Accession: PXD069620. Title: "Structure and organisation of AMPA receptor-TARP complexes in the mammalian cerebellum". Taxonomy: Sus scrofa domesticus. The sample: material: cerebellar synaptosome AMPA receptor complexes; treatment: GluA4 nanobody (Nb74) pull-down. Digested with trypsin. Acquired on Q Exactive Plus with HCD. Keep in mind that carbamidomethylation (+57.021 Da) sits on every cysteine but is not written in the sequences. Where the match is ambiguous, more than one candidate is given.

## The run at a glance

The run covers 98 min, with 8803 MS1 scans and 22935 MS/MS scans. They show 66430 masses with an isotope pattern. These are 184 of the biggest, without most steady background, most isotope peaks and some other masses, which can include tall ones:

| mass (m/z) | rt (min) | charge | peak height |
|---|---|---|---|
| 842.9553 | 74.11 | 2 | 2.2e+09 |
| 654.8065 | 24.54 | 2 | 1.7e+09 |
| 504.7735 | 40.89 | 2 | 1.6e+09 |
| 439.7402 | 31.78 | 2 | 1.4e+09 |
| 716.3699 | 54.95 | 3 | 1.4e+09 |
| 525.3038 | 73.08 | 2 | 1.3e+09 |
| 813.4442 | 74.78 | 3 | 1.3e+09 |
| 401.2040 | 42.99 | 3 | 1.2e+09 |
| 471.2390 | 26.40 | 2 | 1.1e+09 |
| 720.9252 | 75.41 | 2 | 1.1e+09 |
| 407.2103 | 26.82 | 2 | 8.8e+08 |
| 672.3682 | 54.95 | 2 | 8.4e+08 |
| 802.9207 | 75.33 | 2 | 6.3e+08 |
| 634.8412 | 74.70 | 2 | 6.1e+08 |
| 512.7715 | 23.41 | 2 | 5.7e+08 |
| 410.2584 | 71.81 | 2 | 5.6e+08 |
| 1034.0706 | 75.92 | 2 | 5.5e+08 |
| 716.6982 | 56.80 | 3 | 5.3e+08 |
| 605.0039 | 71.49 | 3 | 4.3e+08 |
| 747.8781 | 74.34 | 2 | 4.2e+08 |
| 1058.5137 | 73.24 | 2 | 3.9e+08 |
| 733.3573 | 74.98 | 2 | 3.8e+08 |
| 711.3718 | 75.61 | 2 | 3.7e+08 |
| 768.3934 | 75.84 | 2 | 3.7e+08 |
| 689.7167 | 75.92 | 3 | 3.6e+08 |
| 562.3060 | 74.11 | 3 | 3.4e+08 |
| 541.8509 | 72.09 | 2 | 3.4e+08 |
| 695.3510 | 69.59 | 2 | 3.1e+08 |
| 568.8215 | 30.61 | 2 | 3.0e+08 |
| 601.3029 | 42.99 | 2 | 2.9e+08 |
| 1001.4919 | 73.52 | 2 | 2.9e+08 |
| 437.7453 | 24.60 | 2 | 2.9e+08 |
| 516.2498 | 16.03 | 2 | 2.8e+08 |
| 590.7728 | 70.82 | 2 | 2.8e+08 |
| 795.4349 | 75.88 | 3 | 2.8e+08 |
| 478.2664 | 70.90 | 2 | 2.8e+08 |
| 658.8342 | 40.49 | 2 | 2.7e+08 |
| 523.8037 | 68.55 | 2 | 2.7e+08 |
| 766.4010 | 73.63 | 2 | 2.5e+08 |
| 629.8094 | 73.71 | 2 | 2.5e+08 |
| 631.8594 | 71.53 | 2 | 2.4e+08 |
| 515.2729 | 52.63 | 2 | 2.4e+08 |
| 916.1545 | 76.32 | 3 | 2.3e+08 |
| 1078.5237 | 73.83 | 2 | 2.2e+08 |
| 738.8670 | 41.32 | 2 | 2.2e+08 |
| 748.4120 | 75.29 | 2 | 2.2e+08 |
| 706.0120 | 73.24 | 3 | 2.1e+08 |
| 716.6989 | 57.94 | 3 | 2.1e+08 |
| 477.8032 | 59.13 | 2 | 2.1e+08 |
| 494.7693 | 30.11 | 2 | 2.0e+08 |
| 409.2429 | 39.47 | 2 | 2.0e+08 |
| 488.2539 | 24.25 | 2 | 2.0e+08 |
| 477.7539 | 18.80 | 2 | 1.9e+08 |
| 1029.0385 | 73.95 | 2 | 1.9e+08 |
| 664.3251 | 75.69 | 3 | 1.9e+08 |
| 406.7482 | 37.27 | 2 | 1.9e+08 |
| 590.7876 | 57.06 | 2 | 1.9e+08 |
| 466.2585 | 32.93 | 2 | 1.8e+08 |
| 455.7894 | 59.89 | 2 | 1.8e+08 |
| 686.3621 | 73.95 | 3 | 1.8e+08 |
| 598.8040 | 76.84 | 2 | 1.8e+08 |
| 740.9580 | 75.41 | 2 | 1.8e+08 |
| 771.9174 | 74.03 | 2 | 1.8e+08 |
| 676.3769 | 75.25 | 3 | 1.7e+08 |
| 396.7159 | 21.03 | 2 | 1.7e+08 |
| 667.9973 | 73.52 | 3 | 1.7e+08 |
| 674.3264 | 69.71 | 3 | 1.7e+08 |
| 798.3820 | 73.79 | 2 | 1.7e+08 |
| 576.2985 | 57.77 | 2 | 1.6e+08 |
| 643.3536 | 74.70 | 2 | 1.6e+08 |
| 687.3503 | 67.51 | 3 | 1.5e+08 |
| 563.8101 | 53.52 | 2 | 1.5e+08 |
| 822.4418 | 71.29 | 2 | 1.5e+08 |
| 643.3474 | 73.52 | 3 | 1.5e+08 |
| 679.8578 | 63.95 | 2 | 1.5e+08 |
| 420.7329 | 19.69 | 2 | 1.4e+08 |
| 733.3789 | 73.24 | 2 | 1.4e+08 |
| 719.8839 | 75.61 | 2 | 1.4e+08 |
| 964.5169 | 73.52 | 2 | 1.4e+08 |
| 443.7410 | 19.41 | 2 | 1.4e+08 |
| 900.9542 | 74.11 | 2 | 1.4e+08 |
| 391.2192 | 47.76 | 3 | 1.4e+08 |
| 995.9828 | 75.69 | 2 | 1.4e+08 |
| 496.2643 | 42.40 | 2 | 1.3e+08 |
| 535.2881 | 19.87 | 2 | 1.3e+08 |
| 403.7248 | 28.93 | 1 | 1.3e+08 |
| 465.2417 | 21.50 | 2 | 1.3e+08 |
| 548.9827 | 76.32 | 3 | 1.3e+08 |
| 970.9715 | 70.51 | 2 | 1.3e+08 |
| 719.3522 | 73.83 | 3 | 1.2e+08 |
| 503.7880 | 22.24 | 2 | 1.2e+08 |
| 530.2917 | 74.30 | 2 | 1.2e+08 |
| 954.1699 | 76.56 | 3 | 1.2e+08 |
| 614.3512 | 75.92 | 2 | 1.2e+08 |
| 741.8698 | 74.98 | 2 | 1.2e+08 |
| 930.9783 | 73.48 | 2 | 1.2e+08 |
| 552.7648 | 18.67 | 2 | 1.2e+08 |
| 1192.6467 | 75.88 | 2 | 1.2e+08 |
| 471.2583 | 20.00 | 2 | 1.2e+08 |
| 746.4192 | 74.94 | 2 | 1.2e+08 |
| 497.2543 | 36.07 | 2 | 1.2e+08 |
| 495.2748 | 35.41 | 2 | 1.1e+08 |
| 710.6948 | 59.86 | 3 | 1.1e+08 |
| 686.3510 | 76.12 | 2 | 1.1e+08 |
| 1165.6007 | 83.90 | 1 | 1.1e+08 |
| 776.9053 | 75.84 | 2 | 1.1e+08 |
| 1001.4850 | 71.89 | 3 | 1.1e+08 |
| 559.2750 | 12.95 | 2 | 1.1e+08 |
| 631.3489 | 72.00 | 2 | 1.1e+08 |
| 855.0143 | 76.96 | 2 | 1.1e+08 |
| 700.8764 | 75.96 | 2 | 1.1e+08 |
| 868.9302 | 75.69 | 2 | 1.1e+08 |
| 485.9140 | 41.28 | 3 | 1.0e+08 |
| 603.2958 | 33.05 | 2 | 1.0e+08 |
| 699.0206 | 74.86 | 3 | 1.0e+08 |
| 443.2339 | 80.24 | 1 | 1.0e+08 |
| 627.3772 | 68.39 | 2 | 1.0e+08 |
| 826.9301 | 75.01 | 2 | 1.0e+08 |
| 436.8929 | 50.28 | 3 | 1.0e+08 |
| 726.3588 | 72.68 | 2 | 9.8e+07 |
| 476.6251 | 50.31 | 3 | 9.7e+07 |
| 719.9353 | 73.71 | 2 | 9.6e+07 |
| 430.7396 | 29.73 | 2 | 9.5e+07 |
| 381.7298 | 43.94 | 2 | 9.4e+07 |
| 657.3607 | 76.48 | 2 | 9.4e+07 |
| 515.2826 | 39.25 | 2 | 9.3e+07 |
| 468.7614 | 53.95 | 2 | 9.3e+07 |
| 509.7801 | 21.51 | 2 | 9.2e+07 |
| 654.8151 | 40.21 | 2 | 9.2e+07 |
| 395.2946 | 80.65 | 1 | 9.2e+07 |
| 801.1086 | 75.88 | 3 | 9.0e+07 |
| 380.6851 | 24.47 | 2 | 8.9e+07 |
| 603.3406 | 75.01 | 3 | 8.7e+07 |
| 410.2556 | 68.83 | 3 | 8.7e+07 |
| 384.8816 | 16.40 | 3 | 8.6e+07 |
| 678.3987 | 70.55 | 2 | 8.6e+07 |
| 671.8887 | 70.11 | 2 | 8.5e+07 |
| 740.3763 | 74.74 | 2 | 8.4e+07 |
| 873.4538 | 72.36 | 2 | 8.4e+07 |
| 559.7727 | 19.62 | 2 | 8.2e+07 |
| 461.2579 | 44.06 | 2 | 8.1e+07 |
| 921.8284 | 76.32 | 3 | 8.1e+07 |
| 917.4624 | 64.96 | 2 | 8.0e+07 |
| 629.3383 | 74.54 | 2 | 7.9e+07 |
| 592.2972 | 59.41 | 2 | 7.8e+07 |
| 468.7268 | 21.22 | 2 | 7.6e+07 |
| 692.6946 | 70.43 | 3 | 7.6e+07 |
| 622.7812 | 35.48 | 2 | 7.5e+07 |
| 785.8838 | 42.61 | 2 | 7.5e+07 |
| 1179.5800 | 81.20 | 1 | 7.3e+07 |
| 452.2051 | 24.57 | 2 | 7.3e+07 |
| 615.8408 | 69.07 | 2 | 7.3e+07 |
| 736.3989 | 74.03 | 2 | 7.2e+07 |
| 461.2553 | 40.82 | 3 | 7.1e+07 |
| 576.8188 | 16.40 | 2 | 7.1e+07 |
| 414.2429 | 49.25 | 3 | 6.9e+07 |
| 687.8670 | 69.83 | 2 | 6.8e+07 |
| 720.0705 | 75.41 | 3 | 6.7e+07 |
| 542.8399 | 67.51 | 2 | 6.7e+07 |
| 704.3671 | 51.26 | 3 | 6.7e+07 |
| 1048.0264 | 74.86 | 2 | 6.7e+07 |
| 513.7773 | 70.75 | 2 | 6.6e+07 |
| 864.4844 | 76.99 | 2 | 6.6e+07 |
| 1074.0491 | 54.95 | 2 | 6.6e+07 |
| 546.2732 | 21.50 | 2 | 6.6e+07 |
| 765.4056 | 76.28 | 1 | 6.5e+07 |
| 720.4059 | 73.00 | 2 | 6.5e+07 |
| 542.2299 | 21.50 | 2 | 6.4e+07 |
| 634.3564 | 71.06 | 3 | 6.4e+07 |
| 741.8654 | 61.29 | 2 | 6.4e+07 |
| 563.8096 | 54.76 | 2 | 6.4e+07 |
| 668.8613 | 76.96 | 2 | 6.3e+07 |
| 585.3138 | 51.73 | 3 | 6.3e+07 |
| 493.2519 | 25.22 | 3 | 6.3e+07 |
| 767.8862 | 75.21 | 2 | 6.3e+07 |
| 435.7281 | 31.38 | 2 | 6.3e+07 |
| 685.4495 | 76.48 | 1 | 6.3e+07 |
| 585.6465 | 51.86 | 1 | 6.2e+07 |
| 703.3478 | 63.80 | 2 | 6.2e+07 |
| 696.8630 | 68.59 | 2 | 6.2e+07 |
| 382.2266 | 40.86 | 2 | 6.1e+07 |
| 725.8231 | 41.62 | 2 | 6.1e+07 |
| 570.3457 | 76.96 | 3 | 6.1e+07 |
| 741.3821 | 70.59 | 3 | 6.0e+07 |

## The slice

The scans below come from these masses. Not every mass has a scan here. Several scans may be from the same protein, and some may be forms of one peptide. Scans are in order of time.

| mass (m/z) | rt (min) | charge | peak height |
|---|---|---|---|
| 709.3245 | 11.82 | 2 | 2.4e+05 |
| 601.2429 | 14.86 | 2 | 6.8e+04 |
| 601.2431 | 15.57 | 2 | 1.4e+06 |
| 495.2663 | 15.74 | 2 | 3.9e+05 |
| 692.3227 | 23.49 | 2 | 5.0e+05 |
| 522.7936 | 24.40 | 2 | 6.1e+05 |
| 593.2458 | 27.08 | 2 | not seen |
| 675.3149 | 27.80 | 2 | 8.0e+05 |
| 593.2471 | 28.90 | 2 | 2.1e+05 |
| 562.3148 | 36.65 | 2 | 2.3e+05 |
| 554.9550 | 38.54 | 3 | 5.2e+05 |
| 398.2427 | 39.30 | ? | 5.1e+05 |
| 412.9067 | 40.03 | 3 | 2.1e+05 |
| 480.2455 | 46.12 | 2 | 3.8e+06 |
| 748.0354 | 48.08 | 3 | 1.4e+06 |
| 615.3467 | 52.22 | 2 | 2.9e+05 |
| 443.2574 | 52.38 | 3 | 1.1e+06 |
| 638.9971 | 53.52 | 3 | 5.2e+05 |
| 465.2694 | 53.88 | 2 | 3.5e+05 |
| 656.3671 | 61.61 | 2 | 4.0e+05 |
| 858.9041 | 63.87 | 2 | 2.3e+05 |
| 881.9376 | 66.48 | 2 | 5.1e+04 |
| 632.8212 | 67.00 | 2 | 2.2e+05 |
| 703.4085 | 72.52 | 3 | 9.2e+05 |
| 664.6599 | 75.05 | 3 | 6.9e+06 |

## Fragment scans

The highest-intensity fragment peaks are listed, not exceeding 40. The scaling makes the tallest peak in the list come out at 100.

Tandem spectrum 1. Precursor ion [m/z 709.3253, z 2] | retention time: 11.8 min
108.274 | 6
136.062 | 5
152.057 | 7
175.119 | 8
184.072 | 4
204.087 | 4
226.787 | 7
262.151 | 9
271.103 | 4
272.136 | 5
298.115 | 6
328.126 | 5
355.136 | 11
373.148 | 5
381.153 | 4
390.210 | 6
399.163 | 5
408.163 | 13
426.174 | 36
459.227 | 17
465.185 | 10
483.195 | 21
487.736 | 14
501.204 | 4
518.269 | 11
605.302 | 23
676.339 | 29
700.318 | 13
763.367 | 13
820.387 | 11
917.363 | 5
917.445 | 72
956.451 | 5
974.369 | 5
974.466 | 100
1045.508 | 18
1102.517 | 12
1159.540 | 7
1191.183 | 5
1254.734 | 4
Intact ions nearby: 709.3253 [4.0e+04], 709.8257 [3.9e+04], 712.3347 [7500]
Peaks accounted for:
- 175.12: y1 +R
- 262.15: y2 +S
- 390.21: y4 +GA
- 518.27: y6 +GA
- 605.30: y7 +S
- 676.34: y8 +A
- 763.37: y9 +S
- 820.39: y10 +G
- 917.45: y11 +P
- 459.23: y11++
- 974.47: y12 +G
- 487.74: y12++
- 1045.51: y13 +A
- 1102.52: y14 +G
- 1159.54: y15 +G
- 373.15: b6
- 501.20: b8 +AG
- 956.45: y12-H2O
- 184.07: b3-H2O
- 298.12: b5-H2O
- 355.14: b6-H2O
- 426.17: b7-H2O
- 483.20: b8-H2O
- 700.32: precursor-H2O++
ID: GSGGGGAGPGSASGAGASR
How sure: 0.99
From: Phosphatidylinositol 4-kinase alpha (A0A480YY06)

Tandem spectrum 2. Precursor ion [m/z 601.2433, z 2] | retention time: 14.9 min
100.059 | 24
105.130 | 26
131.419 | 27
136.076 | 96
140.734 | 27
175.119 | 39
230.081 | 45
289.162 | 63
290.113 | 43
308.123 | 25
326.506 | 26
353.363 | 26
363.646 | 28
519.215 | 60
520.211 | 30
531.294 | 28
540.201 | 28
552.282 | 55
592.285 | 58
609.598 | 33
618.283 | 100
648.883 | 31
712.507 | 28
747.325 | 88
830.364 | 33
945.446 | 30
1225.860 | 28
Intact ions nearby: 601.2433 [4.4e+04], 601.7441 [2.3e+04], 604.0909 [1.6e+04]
Peaks accounted for:
- 175.12: y1 +R
- 289.16: y2 +N
- 519.22: y4 +DD
- 618.28: y5 +V
- 747.33: y6 +E
- 308.12: b3 +GSY
- 830.36: y7-CH4SO
- 520.21: y8-H2O++
- 290.11: b3-H2O
- 136.08: immonium Y
ID: GSYM(+15.99)EVDDNR
How sure: 0.99
From: Aquaporin-4 (AQP4, A0A287AVV4)

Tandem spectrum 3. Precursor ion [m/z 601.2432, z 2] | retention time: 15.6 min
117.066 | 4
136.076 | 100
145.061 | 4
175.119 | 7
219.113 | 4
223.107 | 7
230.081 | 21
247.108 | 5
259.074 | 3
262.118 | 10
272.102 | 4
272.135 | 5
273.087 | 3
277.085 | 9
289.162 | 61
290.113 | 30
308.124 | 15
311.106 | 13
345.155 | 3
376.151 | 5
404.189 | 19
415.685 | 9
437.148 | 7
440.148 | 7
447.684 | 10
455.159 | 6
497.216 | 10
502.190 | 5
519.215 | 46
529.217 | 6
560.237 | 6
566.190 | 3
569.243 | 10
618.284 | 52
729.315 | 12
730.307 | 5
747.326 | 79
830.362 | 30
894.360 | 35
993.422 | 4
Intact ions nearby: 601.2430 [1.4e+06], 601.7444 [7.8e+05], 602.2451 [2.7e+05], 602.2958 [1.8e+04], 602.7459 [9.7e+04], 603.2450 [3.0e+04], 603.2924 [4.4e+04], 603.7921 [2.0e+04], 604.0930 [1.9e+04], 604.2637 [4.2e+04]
Same precursor as scan 2. The peaks in common include that scan's b3, y1, y2, y4, y5 and y6.
Peaks accounted for:
- 175.12: y1 +R
- 289.16: y2 +N
- 404.19: y3 +D
- 519.22: y4 +D
- 618.28: y5 +V
- 747.33: y6 +E
- 894.36: y7 +M(+15.99)
- 447.68: y7++
- 529.22: y8++ +Y
- 145.06: b2 +GS
- 308.12: b3 +Y
- 455.16: b4 +M(+15.99)
- 272.14: y2-NH3
- 502.19: y4-NH3
- 729.32: y6-H2O
- 830.36: y7-CH4SO
- 415.69: y7-CH4SO++
- 993.42: y8-CH4SO
- 497.22: y8-CH4SO++
- 290.11: b3-H2O
- 437.15: b4-H2O
- 566.19: b5-H2O
- 117.07: a2
- 569.24: precursor-CH4SO++
- 259.07: internal-M(+15.99)E-H2O
- 277.09: internal-M(+15.99)E
- 311.11: internal-YM(+15.99)
- 376.15: internal-M(+15.99)EV
- 440.15: internal-YM(+15.99)E
- 136.08: immonium Y
ID: GSYM(+15.99)EVDDNR
How sure: 0.99
From: Aquaporin-4 (AQP4, A0A287AVV4)

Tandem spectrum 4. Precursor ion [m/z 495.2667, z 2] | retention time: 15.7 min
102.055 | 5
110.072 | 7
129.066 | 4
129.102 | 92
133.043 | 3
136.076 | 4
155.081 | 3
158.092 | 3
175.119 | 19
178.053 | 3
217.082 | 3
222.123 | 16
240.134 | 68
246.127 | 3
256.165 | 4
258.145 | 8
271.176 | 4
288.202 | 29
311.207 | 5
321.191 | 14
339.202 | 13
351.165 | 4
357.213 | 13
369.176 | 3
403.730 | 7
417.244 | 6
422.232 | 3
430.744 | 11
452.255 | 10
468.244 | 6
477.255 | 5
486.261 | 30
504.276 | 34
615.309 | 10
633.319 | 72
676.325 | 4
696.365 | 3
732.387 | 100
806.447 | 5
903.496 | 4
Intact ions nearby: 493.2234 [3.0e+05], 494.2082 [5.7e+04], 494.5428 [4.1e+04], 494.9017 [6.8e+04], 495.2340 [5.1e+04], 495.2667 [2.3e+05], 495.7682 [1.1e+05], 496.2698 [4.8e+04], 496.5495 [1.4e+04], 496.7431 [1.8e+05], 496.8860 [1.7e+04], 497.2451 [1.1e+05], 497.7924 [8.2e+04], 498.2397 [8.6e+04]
Peaks accounted for:
- 175.12: y1 +R
- 288.20: y2 +L
- 417.24: y3 +E
- 504.28: y4 +S
- 633.32: y5 +E
- 732.39: y6 +V
- 430.74: y7++ +K
- 258.15: b2 +EK
- 357.21: b3 +V
- 158.09: y1-NH3
- 271.18: y2-NH3
- 615.31: y5-H2O
- 422.23: y7-NH3++
- 240.13: b2-H2O
- 339.20: b3-H2O
- 468.24: b4-H2O
- 102.06: a1
- 217.08: internal-ES
ID: EKVESELR
How sure: 0.90

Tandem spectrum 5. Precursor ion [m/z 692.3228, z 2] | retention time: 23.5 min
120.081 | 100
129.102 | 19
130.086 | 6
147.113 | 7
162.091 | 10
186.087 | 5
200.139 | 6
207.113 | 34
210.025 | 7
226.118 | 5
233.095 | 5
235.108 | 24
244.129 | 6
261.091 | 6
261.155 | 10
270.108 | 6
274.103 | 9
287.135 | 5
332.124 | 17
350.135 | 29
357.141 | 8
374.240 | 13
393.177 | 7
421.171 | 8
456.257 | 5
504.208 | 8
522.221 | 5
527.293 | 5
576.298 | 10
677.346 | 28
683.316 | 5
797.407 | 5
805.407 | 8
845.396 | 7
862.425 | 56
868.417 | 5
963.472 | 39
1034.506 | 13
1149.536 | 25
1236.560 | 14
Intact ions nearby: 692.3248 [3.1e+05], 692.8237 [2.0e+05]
Peaks accounted for:
- 147.11: y1 +K
- 261.16: y2 +N
- 374.24: y3 +L
- 576.30: y5 +SD
- 677.35: y6 +T
- 805.41: y7 +Q
- 862.43: y8 +G
- 963.47: y9 +T
- 1034.51: y10 +A
- 1149.54: y11 +D
- 1236.56: y12 +S
- 235.11: b2 +FS
- 350.14: b3 +D
- 421.17: b4 +A
- 522.22: b5 +T
- 129.10: y1-H2O
- 130.09: y1-NH3
- 244.13: y2-NH3
- 845.40: y8-NH3
- 332.12: b3-H2O
- 504.21: b5-H2O
- 207.11: a2
- 393.18: a4
- 683.32: precursor-H2O++
- 186.09: internal-GQ
- 274.10: internal-SDA
- 287.14: internal-TGQ
- 120.08: immonium F
ID: FSDATGQTSDLNK
How sure: 0.99
From: Phosphatidylinositol 4-kinase alpha (A0A480YY06)

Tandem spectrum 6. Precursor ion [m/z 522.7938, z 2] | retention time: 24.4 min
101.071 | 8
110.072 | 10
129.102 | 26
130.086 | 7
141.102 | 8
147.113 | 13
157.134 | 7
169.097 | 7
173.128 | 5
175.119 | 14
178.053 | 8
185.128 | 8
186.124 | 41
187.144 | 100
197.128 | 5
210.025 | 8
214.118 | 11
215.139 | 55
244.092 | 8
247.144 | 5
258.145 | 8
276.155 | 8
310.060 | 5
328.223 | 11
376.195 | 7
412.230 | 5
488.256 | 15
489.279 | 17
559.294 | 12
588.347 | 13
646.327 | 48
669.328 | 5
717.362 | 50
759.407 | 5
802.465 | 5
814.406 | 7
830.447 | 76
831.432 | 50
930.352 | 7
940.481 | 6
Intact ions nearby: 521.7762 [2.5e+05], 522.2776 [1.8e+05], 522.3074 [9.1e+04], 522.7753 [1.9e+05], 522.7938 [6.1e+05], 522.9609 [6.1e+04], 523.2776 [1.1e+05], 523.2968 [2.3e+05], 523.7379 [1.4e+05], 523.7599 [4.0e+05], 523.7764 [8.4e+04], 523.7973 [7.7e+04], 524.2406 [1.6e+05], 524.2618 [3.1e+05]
Peaks accounted for:
- 175.12: y1 +R
- 488.26: y4 +GQQ
- 559.29: y5 +A
- 646.33: y6 +S
- 717.36: y7 +A
- 830.45: y8 +L
- 215.14: b2 +TI
- 328.22: b3 +L
- 197.13: b2-H2O
- 187.14: a2
- 157.13: internal-LA-CO
- 185.13: internal-LA
- 101.07: immonium Q
ID: TILASAGQQR
How sure: 0.99
From: COP9 signalosome complex subunit 4 (COPS4, A7Y521)

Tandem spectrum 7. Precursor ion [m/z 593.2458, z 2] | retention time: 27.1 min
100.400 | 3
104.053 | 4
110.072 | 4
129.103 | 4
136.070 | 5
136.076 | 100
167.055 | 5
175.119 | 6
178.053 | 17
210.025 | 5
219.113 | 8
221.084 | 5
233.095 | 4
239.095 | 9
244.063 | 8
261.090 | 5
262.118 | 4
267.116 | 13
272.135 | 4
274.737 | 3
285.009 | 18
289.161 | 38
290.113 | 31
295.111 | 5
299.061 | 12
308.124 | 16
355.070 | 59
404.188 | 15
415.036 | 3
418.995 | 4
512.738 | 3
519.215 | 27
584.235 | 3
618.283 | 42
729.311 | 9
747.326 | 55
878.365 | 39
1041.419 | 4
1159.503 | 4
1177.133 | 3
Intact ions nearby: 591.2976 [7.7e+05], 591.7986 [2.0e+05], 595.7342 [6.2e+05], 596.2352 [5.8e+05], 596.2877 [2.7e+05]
Relative to scan 3, this peptide measures about 15.99 Da lighter. Recurring here: that scan's b3, y1, y2, y3, y4, y5 and y6. Moved by the same mass: that scan's y7 to 878.37.
Peaks accounted for:
- 175.12: y1 +R
- 289.16: y2 +N
- 404.19: y3 +D
- 519.22: y4 +D
- 618.28: y5 +V
- 747.33: y6 +E
- 878.37: y7 +M
- 308.12: b3 +GSY
- 272.14: y2-NH3
- 729.31: y6-H2O
- 290.11: b3-H2O
- 584.24: precursor-H2O++
- 233.10: internal-ME-CO
- 261.09: internal-ME
- 267.12: internal-YM-CO
- 295.11: internal-YM
- 104.05: immonium M
- 136.08: immonium Y
ID: GSYMEVDDNR
How sure: 0.99
From: Aquaporin-4 (AQP4, A0A287AVV4)

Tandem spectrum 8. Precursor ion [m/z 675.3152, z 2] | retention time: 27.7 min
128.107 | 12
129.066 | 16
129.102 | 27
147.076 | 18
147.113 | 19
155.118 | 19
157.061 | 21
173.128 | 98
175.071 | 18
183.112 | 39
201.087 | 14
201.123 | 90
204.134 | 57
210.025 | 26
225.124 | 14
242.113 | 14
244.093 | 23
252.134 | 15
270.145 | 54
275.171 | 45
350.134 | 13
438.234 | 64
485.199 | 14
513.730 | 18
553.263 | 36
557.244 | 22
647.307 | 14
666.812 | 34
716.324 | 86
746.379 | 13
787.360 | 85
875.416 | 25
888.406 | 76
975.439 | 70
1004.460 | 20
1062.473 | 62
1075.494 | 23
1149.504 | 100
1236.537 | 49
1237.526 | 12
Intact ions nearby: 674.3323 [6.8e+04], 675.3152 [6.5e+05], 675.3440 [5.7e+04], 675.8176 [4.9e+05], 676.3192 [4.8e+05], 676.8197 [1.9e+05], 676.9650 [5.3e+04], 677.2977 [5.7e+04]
Peaks accounted for:
- 147.11: y1 +K
- 204.13: y2 +G
- 275.17: y3 +A
- 438.23: y4 +Y
- 553.26: y5 +D
- 716.32: y6 +Y
- 787.36: y7 +A
- 888.41: y8 +T
- 975.44: y9 +S
- 1062.47: y10 +S
- 1149.50: y11 +S
- 1236.54: y12 +S
- 201.12: b2 +LS
- 129.10: y1-H2O
- 183.11: b2-H2O
- 270.15: b3-H2O
- 173.13: a2
- 129.07: internal-AG
- 147.08: internal-SS-CO
- 157.06: internal-SS-H2O
- 175.07: internal-SS
- 350.13: internal-AYD
ID: LSSSSTAYDYAGK
How sure: 0.99
From: Cytochrome c oxidase subunit 7A2-like, mitochondrial (COX7A2L, A0A8D1LT61)

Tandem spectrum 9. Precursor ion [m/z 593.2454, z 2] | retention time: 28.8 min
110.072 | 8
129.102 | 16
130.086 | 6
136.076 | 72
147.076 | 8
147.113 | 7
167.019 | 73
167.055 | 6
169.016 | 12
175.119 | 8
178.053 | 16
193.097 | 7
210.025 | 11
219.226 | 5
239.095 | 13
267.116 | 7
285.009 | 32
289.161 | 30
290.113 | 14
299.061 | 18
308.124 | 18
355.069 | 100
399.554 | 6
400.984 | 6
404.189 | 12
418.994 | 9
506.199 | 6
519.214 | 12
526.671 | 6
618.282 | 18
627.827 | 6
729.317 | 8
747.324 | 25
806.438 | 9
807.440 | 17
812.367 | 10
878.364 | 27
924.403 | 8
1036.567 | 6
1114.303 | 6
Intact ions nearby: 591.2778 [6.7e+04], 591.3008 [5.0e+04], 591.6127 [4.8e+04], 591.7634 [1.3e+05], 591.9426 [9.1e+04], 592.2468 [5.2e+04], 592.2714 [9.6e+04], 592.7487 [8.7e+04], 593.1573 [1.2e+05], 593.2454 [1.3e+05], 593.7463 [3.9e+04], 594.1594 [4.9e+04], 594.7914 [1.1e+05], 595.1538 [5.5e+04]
Same precursor as scan 7, but 2 min later. The peaks in common include scan 7's b3, y1, y2, y3, y4, y5, y6 and y7.
Peaks accounted for:
- 175.12: y1 +R
- 289.16: y2 +N
- 404.19: y3 +D
- 519.21: y4 +D
- 618.28: y5 +V
- 747.32: y6 +E
- 878.36: y7 +M
- 308.12: b3 +GSY
- 729.32: y6-H2O
- 290.11: b3-H2O
- 136.08: immonium Y
ID: GSYMEVDDNR
How sure: 0.99
From: Aquaporin-4 (AQP4, A0A287AVV4)

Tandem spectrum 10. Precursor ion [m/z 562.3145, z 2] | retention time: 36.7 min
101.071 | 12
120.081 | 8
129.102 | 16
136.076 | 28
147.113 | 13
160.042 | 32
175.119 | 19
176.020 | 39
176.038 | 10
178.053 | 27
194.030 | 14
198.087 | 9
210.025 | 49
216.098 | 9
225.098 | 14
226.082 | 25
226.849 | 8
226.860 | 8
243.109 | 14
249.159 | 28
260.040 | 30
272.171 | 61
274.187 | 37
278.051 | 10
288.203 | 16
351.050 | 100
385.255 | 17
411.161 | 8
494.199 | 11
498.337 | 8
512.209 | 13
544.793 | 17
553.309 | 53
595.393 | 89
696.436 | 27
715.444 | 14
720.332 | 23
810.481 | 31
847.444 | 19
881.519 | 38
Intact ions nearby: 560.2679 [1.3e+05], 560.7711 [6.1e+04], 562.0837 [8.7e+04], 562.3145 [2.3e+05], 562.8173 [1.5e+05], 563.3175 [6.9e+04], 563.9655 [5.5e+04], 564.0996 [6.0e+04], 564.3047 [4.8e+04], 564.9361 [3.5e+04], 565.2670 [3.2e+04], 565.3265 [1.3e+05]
Peaks accounted for:
- 175.12: y1 +R
- 272.17: y2 +P
- 385.26: y3 +L
- 498.34: y4 +I
- 595.39: y5 +P
- 696.44: y6 +T
- 810.48: y7 +N
- 881.52: y8 +A
- 243.11: b2 +QN
- 225.10: b2-H2O
- 226.08: b2-NH3
- 411.16: b4-NH3
- 512.21: b5-NH3
- 101.07: a1
- 553.31: precursor-H2O++
- 198.09: internal-NT-H2O
- 216.10: internal-NT
ID: QNANTPILPR
How sure: 0.99
From: Neutral cholesterol ester hydrolase 1 (A0A8D1XYH7)

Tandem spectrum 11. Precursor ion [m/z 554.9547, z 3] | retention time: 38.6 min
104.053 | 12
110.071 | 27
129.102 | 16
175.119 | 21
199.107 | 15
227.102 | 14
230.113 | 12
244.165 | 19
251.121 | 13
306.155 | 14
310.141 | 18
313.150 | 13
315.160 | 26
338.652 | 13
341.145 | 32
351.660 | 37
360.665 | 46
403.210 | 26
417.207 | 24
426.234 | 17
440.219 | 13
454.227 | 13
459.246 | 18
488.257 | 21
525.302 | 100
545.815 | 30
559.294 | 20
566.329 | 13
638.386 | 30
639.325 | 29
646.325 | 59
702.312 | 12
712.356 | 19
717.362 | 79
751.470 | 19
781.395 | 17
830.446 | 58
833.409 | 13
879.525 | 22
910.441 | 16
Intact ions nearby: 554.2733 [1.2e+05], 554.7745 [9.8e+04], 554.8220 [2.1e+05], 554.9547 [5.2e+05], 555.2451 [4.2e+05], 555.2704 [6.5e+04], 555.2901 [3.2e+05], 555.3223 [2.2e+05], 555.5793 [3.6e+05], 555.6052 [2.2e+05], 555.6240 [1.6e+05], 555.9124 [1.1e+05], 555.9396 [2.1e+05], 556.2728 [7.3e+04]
Compared with scan 6, this peptide measures about 618.27 Da heavier. Recurring here: that scan's y1, y4, y5, y6, y7 and y8. Shifted by that mass: scan 6's b2 to 833.41 (b7 here).
Peaks accounted for:
- 175.12: y1 +R
- 488.26: y4 +GQQ
- 559.29: y5 +A
- 646.33: y6 +S
- 717.36: y7 +A
- 830.45: y8 +L
- 459.25: b4
- 310.14: b5++ +C
- 360.67: b6++ +T
- 833.41: b7 +I
- 417.21: b7++
- 702.31: b6-H2O
- 351.66: b6-H2O++
- 230.11: internal-ASA
- 110.07: immonium H
ID: HALHCTILASAGQQR
How sure: 0.99
From: COP9 signalosome complex subunit 4 (COPS4, A7Y521)

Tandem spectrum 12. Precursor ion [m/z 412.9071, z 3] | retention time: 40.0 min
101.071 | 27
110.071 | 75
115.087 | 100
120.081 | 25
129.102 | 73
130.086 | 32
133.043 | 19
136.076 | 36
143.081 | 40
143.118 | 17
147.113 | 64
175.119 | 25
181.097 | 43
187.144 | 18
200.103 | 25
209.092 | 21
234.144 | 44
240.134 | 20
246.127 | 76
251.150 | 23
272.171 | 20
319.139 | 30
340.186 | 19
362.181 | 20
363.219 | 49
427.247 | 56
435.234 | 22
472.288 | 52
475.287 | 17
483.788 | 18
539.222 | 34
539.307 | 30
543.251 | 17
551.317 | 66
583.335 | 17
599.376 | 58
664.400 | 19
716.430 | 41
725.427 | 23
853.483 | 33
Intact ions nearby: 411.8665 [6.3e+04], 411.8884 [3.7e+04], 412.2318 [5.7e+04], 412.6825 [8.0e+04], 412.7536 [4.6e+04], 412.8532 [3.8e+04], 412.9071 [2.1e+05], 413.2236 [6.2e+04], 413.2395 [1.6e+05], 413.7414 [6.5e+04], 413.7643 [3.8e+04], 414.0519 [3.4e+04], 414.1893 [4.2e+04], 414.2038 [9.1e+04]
Peaks accounted for:
- 147.11: y1 +K
- 234.14: y2 +S
- 475.29: y4 +LQ
- 716.43: y6 +LQ
- 853.48: y7 +H
- 427.25: y7++
- 483.79: y8++ +L
- 583.34: y10++ +AQ
- 143.08: b2 +AA
- 129.10: y1-H2O
- 130.09: y1-NH3
- 539.31: y9-NH3++
- 115.09: a2
- 101.07: immonium Q
- 110.07: immonium H
ID: AAQLHLQLQSK
How sure: 0.99
From: NSF attachment protein alpha (A0A8D1CY75)

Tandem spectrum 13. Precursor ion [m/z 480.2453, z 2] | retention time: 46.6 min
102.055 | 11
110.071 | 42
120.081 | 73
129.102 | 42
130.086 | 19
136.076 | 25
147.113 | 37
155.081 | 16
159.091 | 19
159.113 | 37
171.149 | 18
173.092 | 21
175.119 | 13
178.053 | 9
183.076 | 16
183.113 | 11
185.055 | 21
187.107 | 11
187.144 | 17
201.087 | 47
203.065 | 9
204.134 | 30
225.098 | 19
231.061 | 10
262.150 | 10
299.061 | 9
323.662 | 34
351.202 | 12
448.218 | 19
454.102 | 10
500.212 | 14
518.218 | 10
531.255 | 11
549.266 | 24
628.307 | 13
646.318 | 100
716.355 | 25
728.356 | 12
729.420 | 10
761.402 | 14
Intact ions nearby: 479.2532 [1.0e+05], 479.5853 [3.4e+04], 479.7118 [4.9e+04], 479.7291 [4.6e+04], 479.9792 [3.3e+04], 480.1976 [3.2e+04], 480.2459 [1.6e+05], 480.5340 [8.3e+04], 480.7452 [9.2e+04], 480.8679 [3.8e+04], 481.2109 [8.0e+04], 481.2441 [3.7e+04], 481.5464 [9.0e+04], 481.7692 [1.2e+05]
Peaks accounted for:
- 147.11: y1 +K
- 448.22: y3 +WD
- 549.27: y4 +T
- 646.32: y5 +P
- 323.66: y5++
- 201.09: b2 +EA
- 129.10: y1-H2O
- 130.09: y1-NH3
- 531.26: y4-H2O
- 628.31: y5-H2O
- 183.08: b2-H2O
- 102.06: a1
- 173.09: a2
- 500.21: internal-PTWD
- 159.09: immonium W
ID: EALPTWDK
How sure: 0.90
From: COP9 signalosome complex subunit 4 (COPS4, A7Y521)

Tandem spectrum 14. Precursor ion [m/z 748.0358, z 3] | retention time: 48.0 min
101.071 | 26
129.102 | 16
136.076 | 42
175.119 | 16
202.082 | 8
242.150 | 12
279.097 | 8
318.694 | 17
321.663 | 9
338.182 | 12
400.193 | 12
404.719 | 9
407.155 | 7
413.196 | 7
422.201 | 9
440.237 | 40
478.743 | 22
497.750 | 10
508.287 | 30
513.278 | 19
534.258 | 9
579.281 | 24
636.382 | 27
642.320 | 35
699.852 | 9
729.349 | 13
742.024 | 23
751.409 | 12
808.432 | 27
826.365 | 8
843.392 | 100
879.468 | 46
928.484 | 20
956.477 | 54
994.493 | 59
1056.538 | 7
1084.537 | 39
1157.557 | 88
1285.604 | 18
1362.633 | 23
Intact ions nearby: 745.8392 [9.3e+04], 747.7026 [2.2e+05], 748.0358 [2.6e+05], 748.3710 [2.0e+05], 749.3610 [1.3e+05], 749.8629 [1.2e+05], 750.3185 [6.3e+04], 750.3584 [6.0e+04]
Peaks accounted for: no ion series assigned
ID: no peptide assigned

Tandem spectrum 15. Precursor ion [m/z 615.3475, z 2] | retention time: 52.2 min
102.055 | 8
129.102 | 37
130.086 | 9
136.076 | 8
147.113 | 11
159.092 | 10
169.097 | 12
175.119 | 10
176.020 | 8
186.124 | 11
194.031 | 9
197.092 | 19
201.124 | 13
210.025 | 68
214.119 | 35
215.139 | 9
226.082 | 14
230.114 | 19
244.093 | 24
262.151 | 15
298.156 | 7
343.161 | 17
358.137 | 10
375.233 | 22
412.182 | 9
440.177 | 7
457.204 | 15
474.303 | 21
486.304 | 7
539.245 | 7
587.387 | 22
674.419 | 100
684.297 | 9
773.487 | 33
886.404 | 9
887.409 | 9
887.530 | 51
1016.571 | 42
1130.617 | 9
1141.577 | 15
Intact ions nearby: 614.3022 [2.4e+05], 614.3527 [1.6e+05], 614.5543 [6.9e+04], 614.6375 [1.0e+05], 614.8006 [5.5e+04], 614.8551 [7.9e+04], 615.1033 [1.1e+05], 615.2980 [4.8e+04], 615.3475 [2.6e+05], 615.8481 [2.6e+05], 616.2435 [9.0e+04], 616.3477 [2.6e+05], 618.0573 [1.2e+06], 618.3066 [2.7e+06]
Peaks accounted for:
- 175.12: y1 +R
- 262.15: y2 +S
- 375.23: y3 +I
- 474.30: y4 +V
- 587.39: y5 +L
- 674.42: y6 +S
- 773.49: y7 +V
- 887.53: y8 +N
- 1016.57: y9 +E
- 1130.62: y10 +N
- 214.12: b2 +VN
- 343.16: b3 +E
- 457.20: b4 +N
- 197.09: b2-NH3
- 440.18: b4-NH3
- 539.25: b5-NH3
- 186.12: a2
- 201.12: internal-SL
- 226.08: internal-NE-H2O
- 244.09: internal-NE
- 358.14: internal-NEN
- 102.06: immonium E
ID: VNENVSLVISR
How sure: 0.99
From: COP9 signalosome complex subunit 4 (COPS4, A7Y521)

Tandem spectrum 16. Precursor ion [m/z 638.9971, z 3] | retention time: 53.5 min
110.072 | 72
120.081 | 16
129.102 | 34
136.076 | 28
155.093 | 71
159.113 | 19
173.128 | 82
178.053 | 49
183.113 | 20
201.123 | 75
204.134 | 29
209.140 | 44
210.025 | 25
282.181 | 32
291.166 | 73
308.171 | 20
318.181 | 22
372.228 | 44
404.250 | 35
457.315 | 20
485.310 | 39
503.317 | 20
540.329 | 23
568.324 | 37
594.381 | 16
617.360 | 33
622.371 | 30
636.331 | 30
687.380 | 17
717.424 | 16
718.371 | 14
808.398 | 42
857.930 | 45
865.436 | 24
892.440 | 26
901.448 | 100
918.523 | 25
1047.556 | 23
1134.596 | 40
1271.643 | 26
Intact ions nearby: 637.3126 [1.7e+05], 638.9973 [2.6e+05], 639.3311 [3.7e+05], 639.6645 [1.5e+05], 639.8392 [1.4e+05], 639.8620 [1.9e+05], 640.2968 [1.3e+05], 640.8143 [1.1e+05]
Peaks accounted for:
- 204.13: y2 +GK
- 291.17: y3 +S
- 404.25: y4 +L
- 503.32: y5 +V
- 617.36: y6 +N
- 918.52: y9 +STL
- 1047.56: y10 +E
- 1134.60: y11 +S
- 636.33: y12++ +H
- 808.40: y15++ +TNE
- 857.93: y16++ +V
- 901.45: y17++ +S
- 201.12: b2 +IS
- 129.10: y1-H2O
- 485.31: y5-H2O
- 892.44: y17-H2O++
- 183.11: b2-H2O
- 282.18: b3-H2O
- 173.13: a2
- 110.07: immonium H
ID: ISVTNEHSESTLNVLSGK
How sure: 0.99
From: Phosphatidylinositol 4-kinase alpha (A0A480YY06)

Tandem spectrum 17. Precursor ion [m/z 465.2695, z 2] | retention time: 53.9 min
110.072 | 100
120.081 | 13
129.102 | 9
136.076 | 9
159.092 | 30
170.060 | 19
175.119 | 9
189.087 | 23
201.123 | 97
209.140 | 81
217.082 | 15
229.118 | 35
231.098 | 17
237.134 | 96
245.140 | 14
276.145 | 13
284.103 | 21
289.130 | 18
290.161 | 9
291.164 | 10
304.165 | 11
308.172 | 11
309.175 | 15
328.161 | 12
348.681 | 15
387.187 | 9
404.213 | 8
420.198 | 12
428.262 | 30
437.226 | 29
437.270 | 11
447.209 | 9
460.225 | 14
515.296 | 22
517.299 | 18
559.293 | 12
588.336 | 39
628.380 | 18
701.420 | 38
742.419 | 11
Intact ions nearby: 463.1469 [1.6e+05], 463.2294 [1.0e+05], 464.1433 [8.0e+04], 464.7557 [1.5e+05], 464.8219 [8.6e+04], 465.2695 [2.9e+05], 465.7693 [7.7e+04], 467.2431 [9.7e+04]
Peaks accounted for:
- 175.12: y1 +R
- 517.30: y3 +WR
- 588.34: y4 +A
- 701.42: y5 +L
- 229.12: b2 +DL
- 201.12: a2
- 159.09: immonium W
ID: DLLAWRR
How sure: 0.30
Other possibilities: something else (0.70)
From: RRM domain-containing protein (AKAP17B, A0A4X1TD83), if the peptide is right

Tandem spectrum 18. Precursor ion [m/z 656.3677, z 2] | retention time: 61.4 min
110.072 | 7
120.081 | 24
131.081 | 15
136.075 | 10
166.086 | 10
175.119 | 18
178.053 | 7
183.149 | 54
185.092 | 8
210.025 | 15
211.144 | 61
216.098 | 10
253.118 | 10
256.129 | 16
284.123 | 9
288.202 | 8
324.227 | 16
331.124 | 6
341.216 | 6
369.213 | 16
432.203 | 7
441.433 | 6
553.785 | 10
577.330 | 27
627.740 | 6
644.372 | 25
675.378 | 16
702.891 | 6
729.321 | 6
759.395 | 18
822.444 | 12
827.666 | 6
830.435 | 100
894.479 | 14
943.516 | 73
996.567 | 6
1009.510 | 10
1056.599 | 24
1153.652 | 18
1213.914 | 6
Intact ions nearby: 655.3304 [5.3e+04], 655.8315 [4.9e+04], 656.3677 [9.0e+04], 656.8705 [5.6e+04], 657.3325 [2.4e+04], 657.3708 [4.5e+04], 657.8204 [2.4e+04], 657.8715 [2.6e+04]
Peaks accounted for:
- 175.12: y1 +R
- 288.20: y2 +L
- 644.37: y5 +QEV
- 759.40: y6 +D
- 830.44: y7 +A
- 943.52: y8 +I
- 1056.60: y9 +L
- 1153.65: y10 +P
- 577.33: y10++
- 256.13: b3 +SAP
- 369.21: b4 +L
- 131.08: a2
- 341.22: a4
- 183.15: internal-PL-CO
- 211.14: internal-PL
- 324.23: internal-PLI
ID: SAPLIADQEVLR
How sure: 0.99
From: Neutral cholesterol ester hydrolase 1 (A0A8D1XYH7)

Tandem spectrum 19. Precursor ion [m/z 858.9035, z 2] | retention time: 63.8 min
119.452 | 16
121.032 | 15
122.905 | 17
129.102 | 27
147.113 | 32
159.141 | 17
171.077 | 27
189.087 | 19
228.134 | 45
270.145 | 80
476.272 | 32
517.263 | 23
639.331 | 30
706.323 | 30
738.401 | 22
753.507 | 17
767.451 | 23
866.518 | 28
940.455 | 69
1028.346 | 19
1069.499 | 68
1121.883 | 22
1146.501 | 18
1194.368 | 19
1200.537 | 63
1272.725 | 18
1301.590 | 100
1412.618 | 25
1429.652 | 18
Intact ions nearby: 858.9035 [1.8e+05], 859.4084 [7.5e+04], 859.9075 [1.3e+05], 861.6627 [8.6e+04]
Peaks accounted for:
- 147.11: y1 +K
- 476.27: y4 +TEV
- 639.33: y5 +Y
- 738.40: y6 +V
- 940.46: y8 +SD
- 1069.50: y9 +E
- 1200.54: y10 +M
- 1301.59: y11 +T
- 1429.65: y12 +Q
- 189.09: b2 +ST
- 517.26: b5 +VQT
- 129.10: y1-H2O
- 1412.62: y12-NH3
- 706.32: y12-H2O++
- 171.08: b2-H2O
- 270.15: b3-H2O
- 228.13: internal-VQ
ID: STVQTMESDVYTEVK
How sure: 0.99
From: Cytoskeleton-associated protein 4 (A0A480YZR2)

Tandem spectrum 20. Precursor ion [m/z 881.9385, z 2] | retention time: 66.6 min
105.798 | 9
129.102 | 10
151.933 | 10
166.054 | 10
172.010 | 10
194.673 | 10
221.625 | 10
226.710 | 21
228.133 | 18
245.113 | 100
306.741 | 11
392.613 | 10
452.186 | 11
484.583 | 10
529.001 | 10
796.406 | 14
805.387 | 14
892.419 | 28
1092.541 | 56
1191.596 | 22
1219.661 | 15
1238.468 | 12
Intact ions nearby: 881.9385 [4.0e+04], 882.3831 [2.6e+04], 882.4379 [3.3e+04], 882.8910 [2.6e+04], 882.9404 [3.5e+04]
Peaks accounted for:
- 805.39: y7
- 892.42: y8 +S
- 1092.54: y10 +SL
- 1191.60: y11 +V
- 228.13: b3 +GLG
- 129.10: y1-H2O
ID: GLGESQVSLSSDVDELK
How sure: 0.90
From: Cytoskeleton-associated protein 4 (A0A480YZR2)

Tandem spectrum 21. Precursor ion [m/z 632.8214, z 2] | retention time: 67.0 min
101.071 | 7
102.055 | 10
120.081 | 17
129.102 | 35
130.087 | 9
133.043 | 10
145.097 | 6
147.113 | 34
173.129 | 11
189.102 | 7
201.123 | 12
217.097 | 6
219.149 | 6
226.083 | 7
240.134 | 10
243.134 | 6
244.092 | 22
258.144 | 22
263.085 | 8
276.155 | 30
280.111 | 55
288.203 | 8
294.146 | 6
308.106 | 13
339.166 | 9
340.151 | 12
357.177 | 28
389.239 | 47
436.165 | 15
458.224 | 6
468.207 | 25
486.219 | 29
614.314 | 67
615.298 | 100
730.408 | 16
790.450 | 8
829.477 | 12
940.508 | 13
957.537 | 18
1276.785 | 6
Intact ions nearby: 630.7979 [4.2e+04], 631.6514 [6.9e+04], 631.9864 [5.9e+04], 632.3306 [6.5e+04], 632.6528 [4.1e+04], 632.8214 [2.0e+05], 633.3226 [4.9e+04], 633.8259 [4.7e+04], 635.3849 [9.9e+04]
Peaks accounted for:
- 147.11: y1 +K
- 276.16: y2 +E
- 389.24: y3 +L
- 730.41: y6 +NNL
- 829.48: y7 +V
- 957.54: y8 +Q
- 308.11: b2 +CF
- 436.17: b3 +Q
- 129.10: y1-H2O
- 130.09: y1-NH3
- 258.14: y2-H2O
- 940.51: y8-NH3
- 133.04: a1
- 280.11: a2
- 243.13: internal-LE
- 101.07: immonium Q
- 102.06: immonium E
- 120.08: immonium F
ID: CFQVNNLLEK
How sure: 0.99
From: COP9 signalosome complex subunit 4 (COPS4, A7Y521)

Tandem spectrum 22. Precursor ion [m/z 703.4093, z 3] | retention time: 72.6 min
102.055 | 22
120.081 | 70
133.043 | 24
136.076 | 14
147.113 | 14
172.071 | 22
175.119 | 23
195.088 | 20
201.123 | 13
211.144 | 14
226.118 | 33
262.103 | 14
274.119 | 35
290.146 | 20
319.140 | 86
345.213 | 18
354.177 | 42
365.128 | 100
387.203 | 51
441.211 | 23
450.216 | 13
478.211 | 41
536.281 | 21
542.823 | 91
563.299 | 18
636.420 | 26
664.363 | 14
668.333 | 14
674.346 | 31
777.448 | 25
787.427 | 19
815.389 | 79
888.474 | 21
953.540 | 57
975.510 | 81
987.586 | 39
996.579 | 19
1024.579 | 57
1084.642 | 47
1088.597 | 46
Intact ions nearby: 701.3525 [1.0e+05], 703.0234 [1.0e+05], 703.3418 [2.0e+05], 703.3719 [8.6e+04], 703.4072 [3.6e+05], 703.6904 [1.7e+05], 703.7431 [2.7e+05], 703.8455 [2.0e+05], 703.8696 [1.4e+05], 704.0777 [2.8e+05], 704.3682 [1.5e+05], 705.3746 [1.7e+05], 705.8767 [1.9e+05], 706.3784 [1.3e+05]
Peaks accounted for:
- 147.11: y1 +K
- 345.21: y3 +PT
- 664.36: y6 +FAT
- 777.45: y7 +I
- 987.59: y9 +PI
- 1084.64: y10 +P
- 542.82: y10++
- 636.42: b6
- 953.54: b9 +STE
- 1024.58: b10 +A
- 996.58: a10
- 102.06: immonium E
- 120.08: immonium F
ID: GLRPLVSTEAPPIIFATPTK
How sure: 0.90
From: Cytochrome c oxidase subunit 7A2-like, mitochondrial (COX7A2L, A0A8D1LT61)

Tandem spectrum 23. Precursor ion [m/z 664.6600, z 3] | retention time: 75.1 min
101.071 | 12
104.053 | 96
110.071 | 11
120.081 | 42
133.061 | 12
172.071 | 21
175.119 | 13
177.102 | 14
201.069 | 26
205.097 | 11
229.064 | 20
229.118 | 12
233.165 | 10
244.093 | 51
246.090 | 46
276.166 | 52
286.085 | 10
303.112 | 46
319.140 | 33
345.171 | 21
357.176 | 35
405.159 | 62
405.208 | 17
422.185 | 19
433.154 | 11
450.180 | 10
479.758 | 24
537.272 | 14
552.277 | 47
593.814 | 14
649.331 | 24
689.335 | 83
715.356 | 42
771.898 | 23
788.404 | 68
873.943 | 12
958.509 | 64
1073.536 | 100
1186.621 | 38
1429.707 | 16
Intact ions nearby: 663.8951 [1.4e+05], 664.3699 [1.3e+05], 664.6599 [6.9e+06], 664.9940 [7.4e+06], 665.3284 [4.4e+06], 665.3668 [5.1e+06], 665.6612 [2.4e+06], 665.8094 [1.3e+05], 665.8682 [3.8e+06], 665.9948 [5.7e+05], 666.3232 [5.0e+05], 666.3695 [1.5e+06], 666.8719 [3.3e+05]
Peaks accounted for:
- 175.12: y1 +R
- 276.17: y2 +T
- 405.21: y3 +E
- 552.28: y4 +F
- 689.34: y5 +H
- 345.17: y5++
- 788.40: y6 +V
- 958.51: y8 +GI
- 479.76: y8++
- 1073.54: y9 +D
- 537.27: y9++
- 1186.62: y10 +I
- 593.81: y10++
- 1429.71: y12 +DQ
- 715.36: y12++
- 771.90: y13++ +I
- 873.94: y15++ +GF
- 246.09: b2 +MN
- 303.11: b3 +G
- 450.18: b4 +F
- 649.33: y11-NH3++
- 229.06: b2-NH3
- 286.09: b3-NH3
- 433.15: b4-NH3
- 422.19: a4
- 172.07: internal-NG
- 177.10: internal-GF-CO
- 205.10: internal-GF
- 229.12: internal-ID
- 244.09: internal-DQ
- 319.14: internal-NGF
- 357.18: internal-IDQ
- 101.07: immonium Q
- 104.05: immonium M
- 110.07: immonium H
- 120.08: immonium F
ID: MNGFIDQIDGIVHFETR
How sure: 0.99
From: COP9 signalosome complex subunit 4 (COPS4, A7Y521)

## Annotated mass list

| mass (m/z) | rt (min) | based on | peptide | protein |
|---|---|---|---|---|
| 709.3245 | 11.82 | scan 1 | GSGGGGAGPGSASGAGASR | Phosphatidylinositol 4-kinase alpha (A0A480YY06) |
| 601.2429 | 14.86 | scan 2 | GSYM(+15.99)EVDDNR | AQP4 |
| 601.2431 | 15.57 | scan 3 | GSYM(+15.99)EVDDNR | AQP4 |
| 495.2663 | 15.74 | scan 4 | EKVESELR | - |
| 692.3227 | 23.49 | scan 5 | FSDATGQTSDLNK | Phosphatidylinositol 4-kinase alpha (A0A480YY06) |
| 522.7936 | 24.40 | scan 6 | TILASAGQQR | COPS4 |
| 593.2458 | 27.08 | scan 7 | GSYMEVDDNR | AQP4 |
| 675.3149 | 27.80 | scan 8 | LSSSSTAYDYAGK | COX7A2L |
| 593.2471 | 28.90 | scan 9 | GSYMEVDDNR | AQP4 |
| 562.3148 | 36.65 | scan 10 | QNANTPILPR | Neutral cholesterol ester hydrolase 1 (A0A8D1XYH7) |
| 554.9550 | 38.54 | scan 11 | HALHCTILASAGQQR | COPS4 |
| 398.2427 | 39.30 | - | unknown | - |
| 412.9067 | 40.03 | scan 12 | AAQLHLQLQSK | NSF attachment protein alpha (A0A8D1CY75) |
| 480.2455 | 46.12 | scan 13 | EALPTWDK | COPS4 |
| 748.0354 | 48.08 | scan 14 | unknown | - |
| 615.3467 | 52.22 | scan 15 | VNENVSLVISR | COPS4 |
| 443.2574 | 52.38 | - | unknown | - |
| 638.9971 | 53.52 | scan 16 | ISVTNEHSESTLNVLSGK | Phosphatidylinositol 4-kinase alpha (A0A480YY06) |
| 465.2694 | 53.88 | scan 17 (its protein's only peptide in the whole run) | DLLAWRR (only a guess) | AKAP17B, if the peptide is right (rests on one peptide) |
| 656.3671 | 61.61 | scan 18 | SAPLIADQEVLR | Neutral cholesterol ester hydrolase 1 (A0A8D1XYH7) |
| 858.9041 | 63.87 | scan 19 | STVQTMESDVYTEVK | Cytoskeleton-associated protein 4 (A0A480YZR2) |
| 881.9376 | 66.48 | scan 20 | GLGESQVSLSSDVDELK | Cytoskeleton-associated protein 4 (A0A480YZR2) |
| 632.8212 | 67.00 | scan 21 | CFQVNNLLEK | COPS4 |
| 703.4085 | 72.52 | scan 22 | GLRPLVSTEAPPIIFATPTK | COX7A2L |
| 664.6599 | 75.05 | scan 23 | MNGFIDQIDGIVHFETR | COPS4 |

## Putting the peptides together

- Scans 1, 5 and 16: 3 peptides of Phosphatidylinositol 4-kinase alpha (A0A480YY06). These scans cover residues 8-26, 536-553 and 1157-1169 of its 2100 residues.
- Scans 6, 11, 13, 15, 21 and 23: 6 peptides of COP9 signalosome complex subunit 4 (COPS4, A7Y521). These scans cover residues 53-63, 228-242, 348-372 and 378-387 of its 406 residues.
- Scans 8 and 22: 2 peptides of Cytochrome c oxidase subunit 7A2-like, mitochondrial (COX7A2L, A0A8D1LT61). These scans cover residues 25-57 of its 140 residues.
- Scans 10 and 18: 2 peptides of Neutral cholesterol ester hydrolase 1 (A0A8D1XYH7). These scans cover residues 236-245 and 324-335 of its 408 residues.
- Scans 19 and 20: 2 peptides of Cytoskeleton-associated protein 4 (A0A480YZR2). These scans cover residues 303-317 and 466-482 of its 592 residues.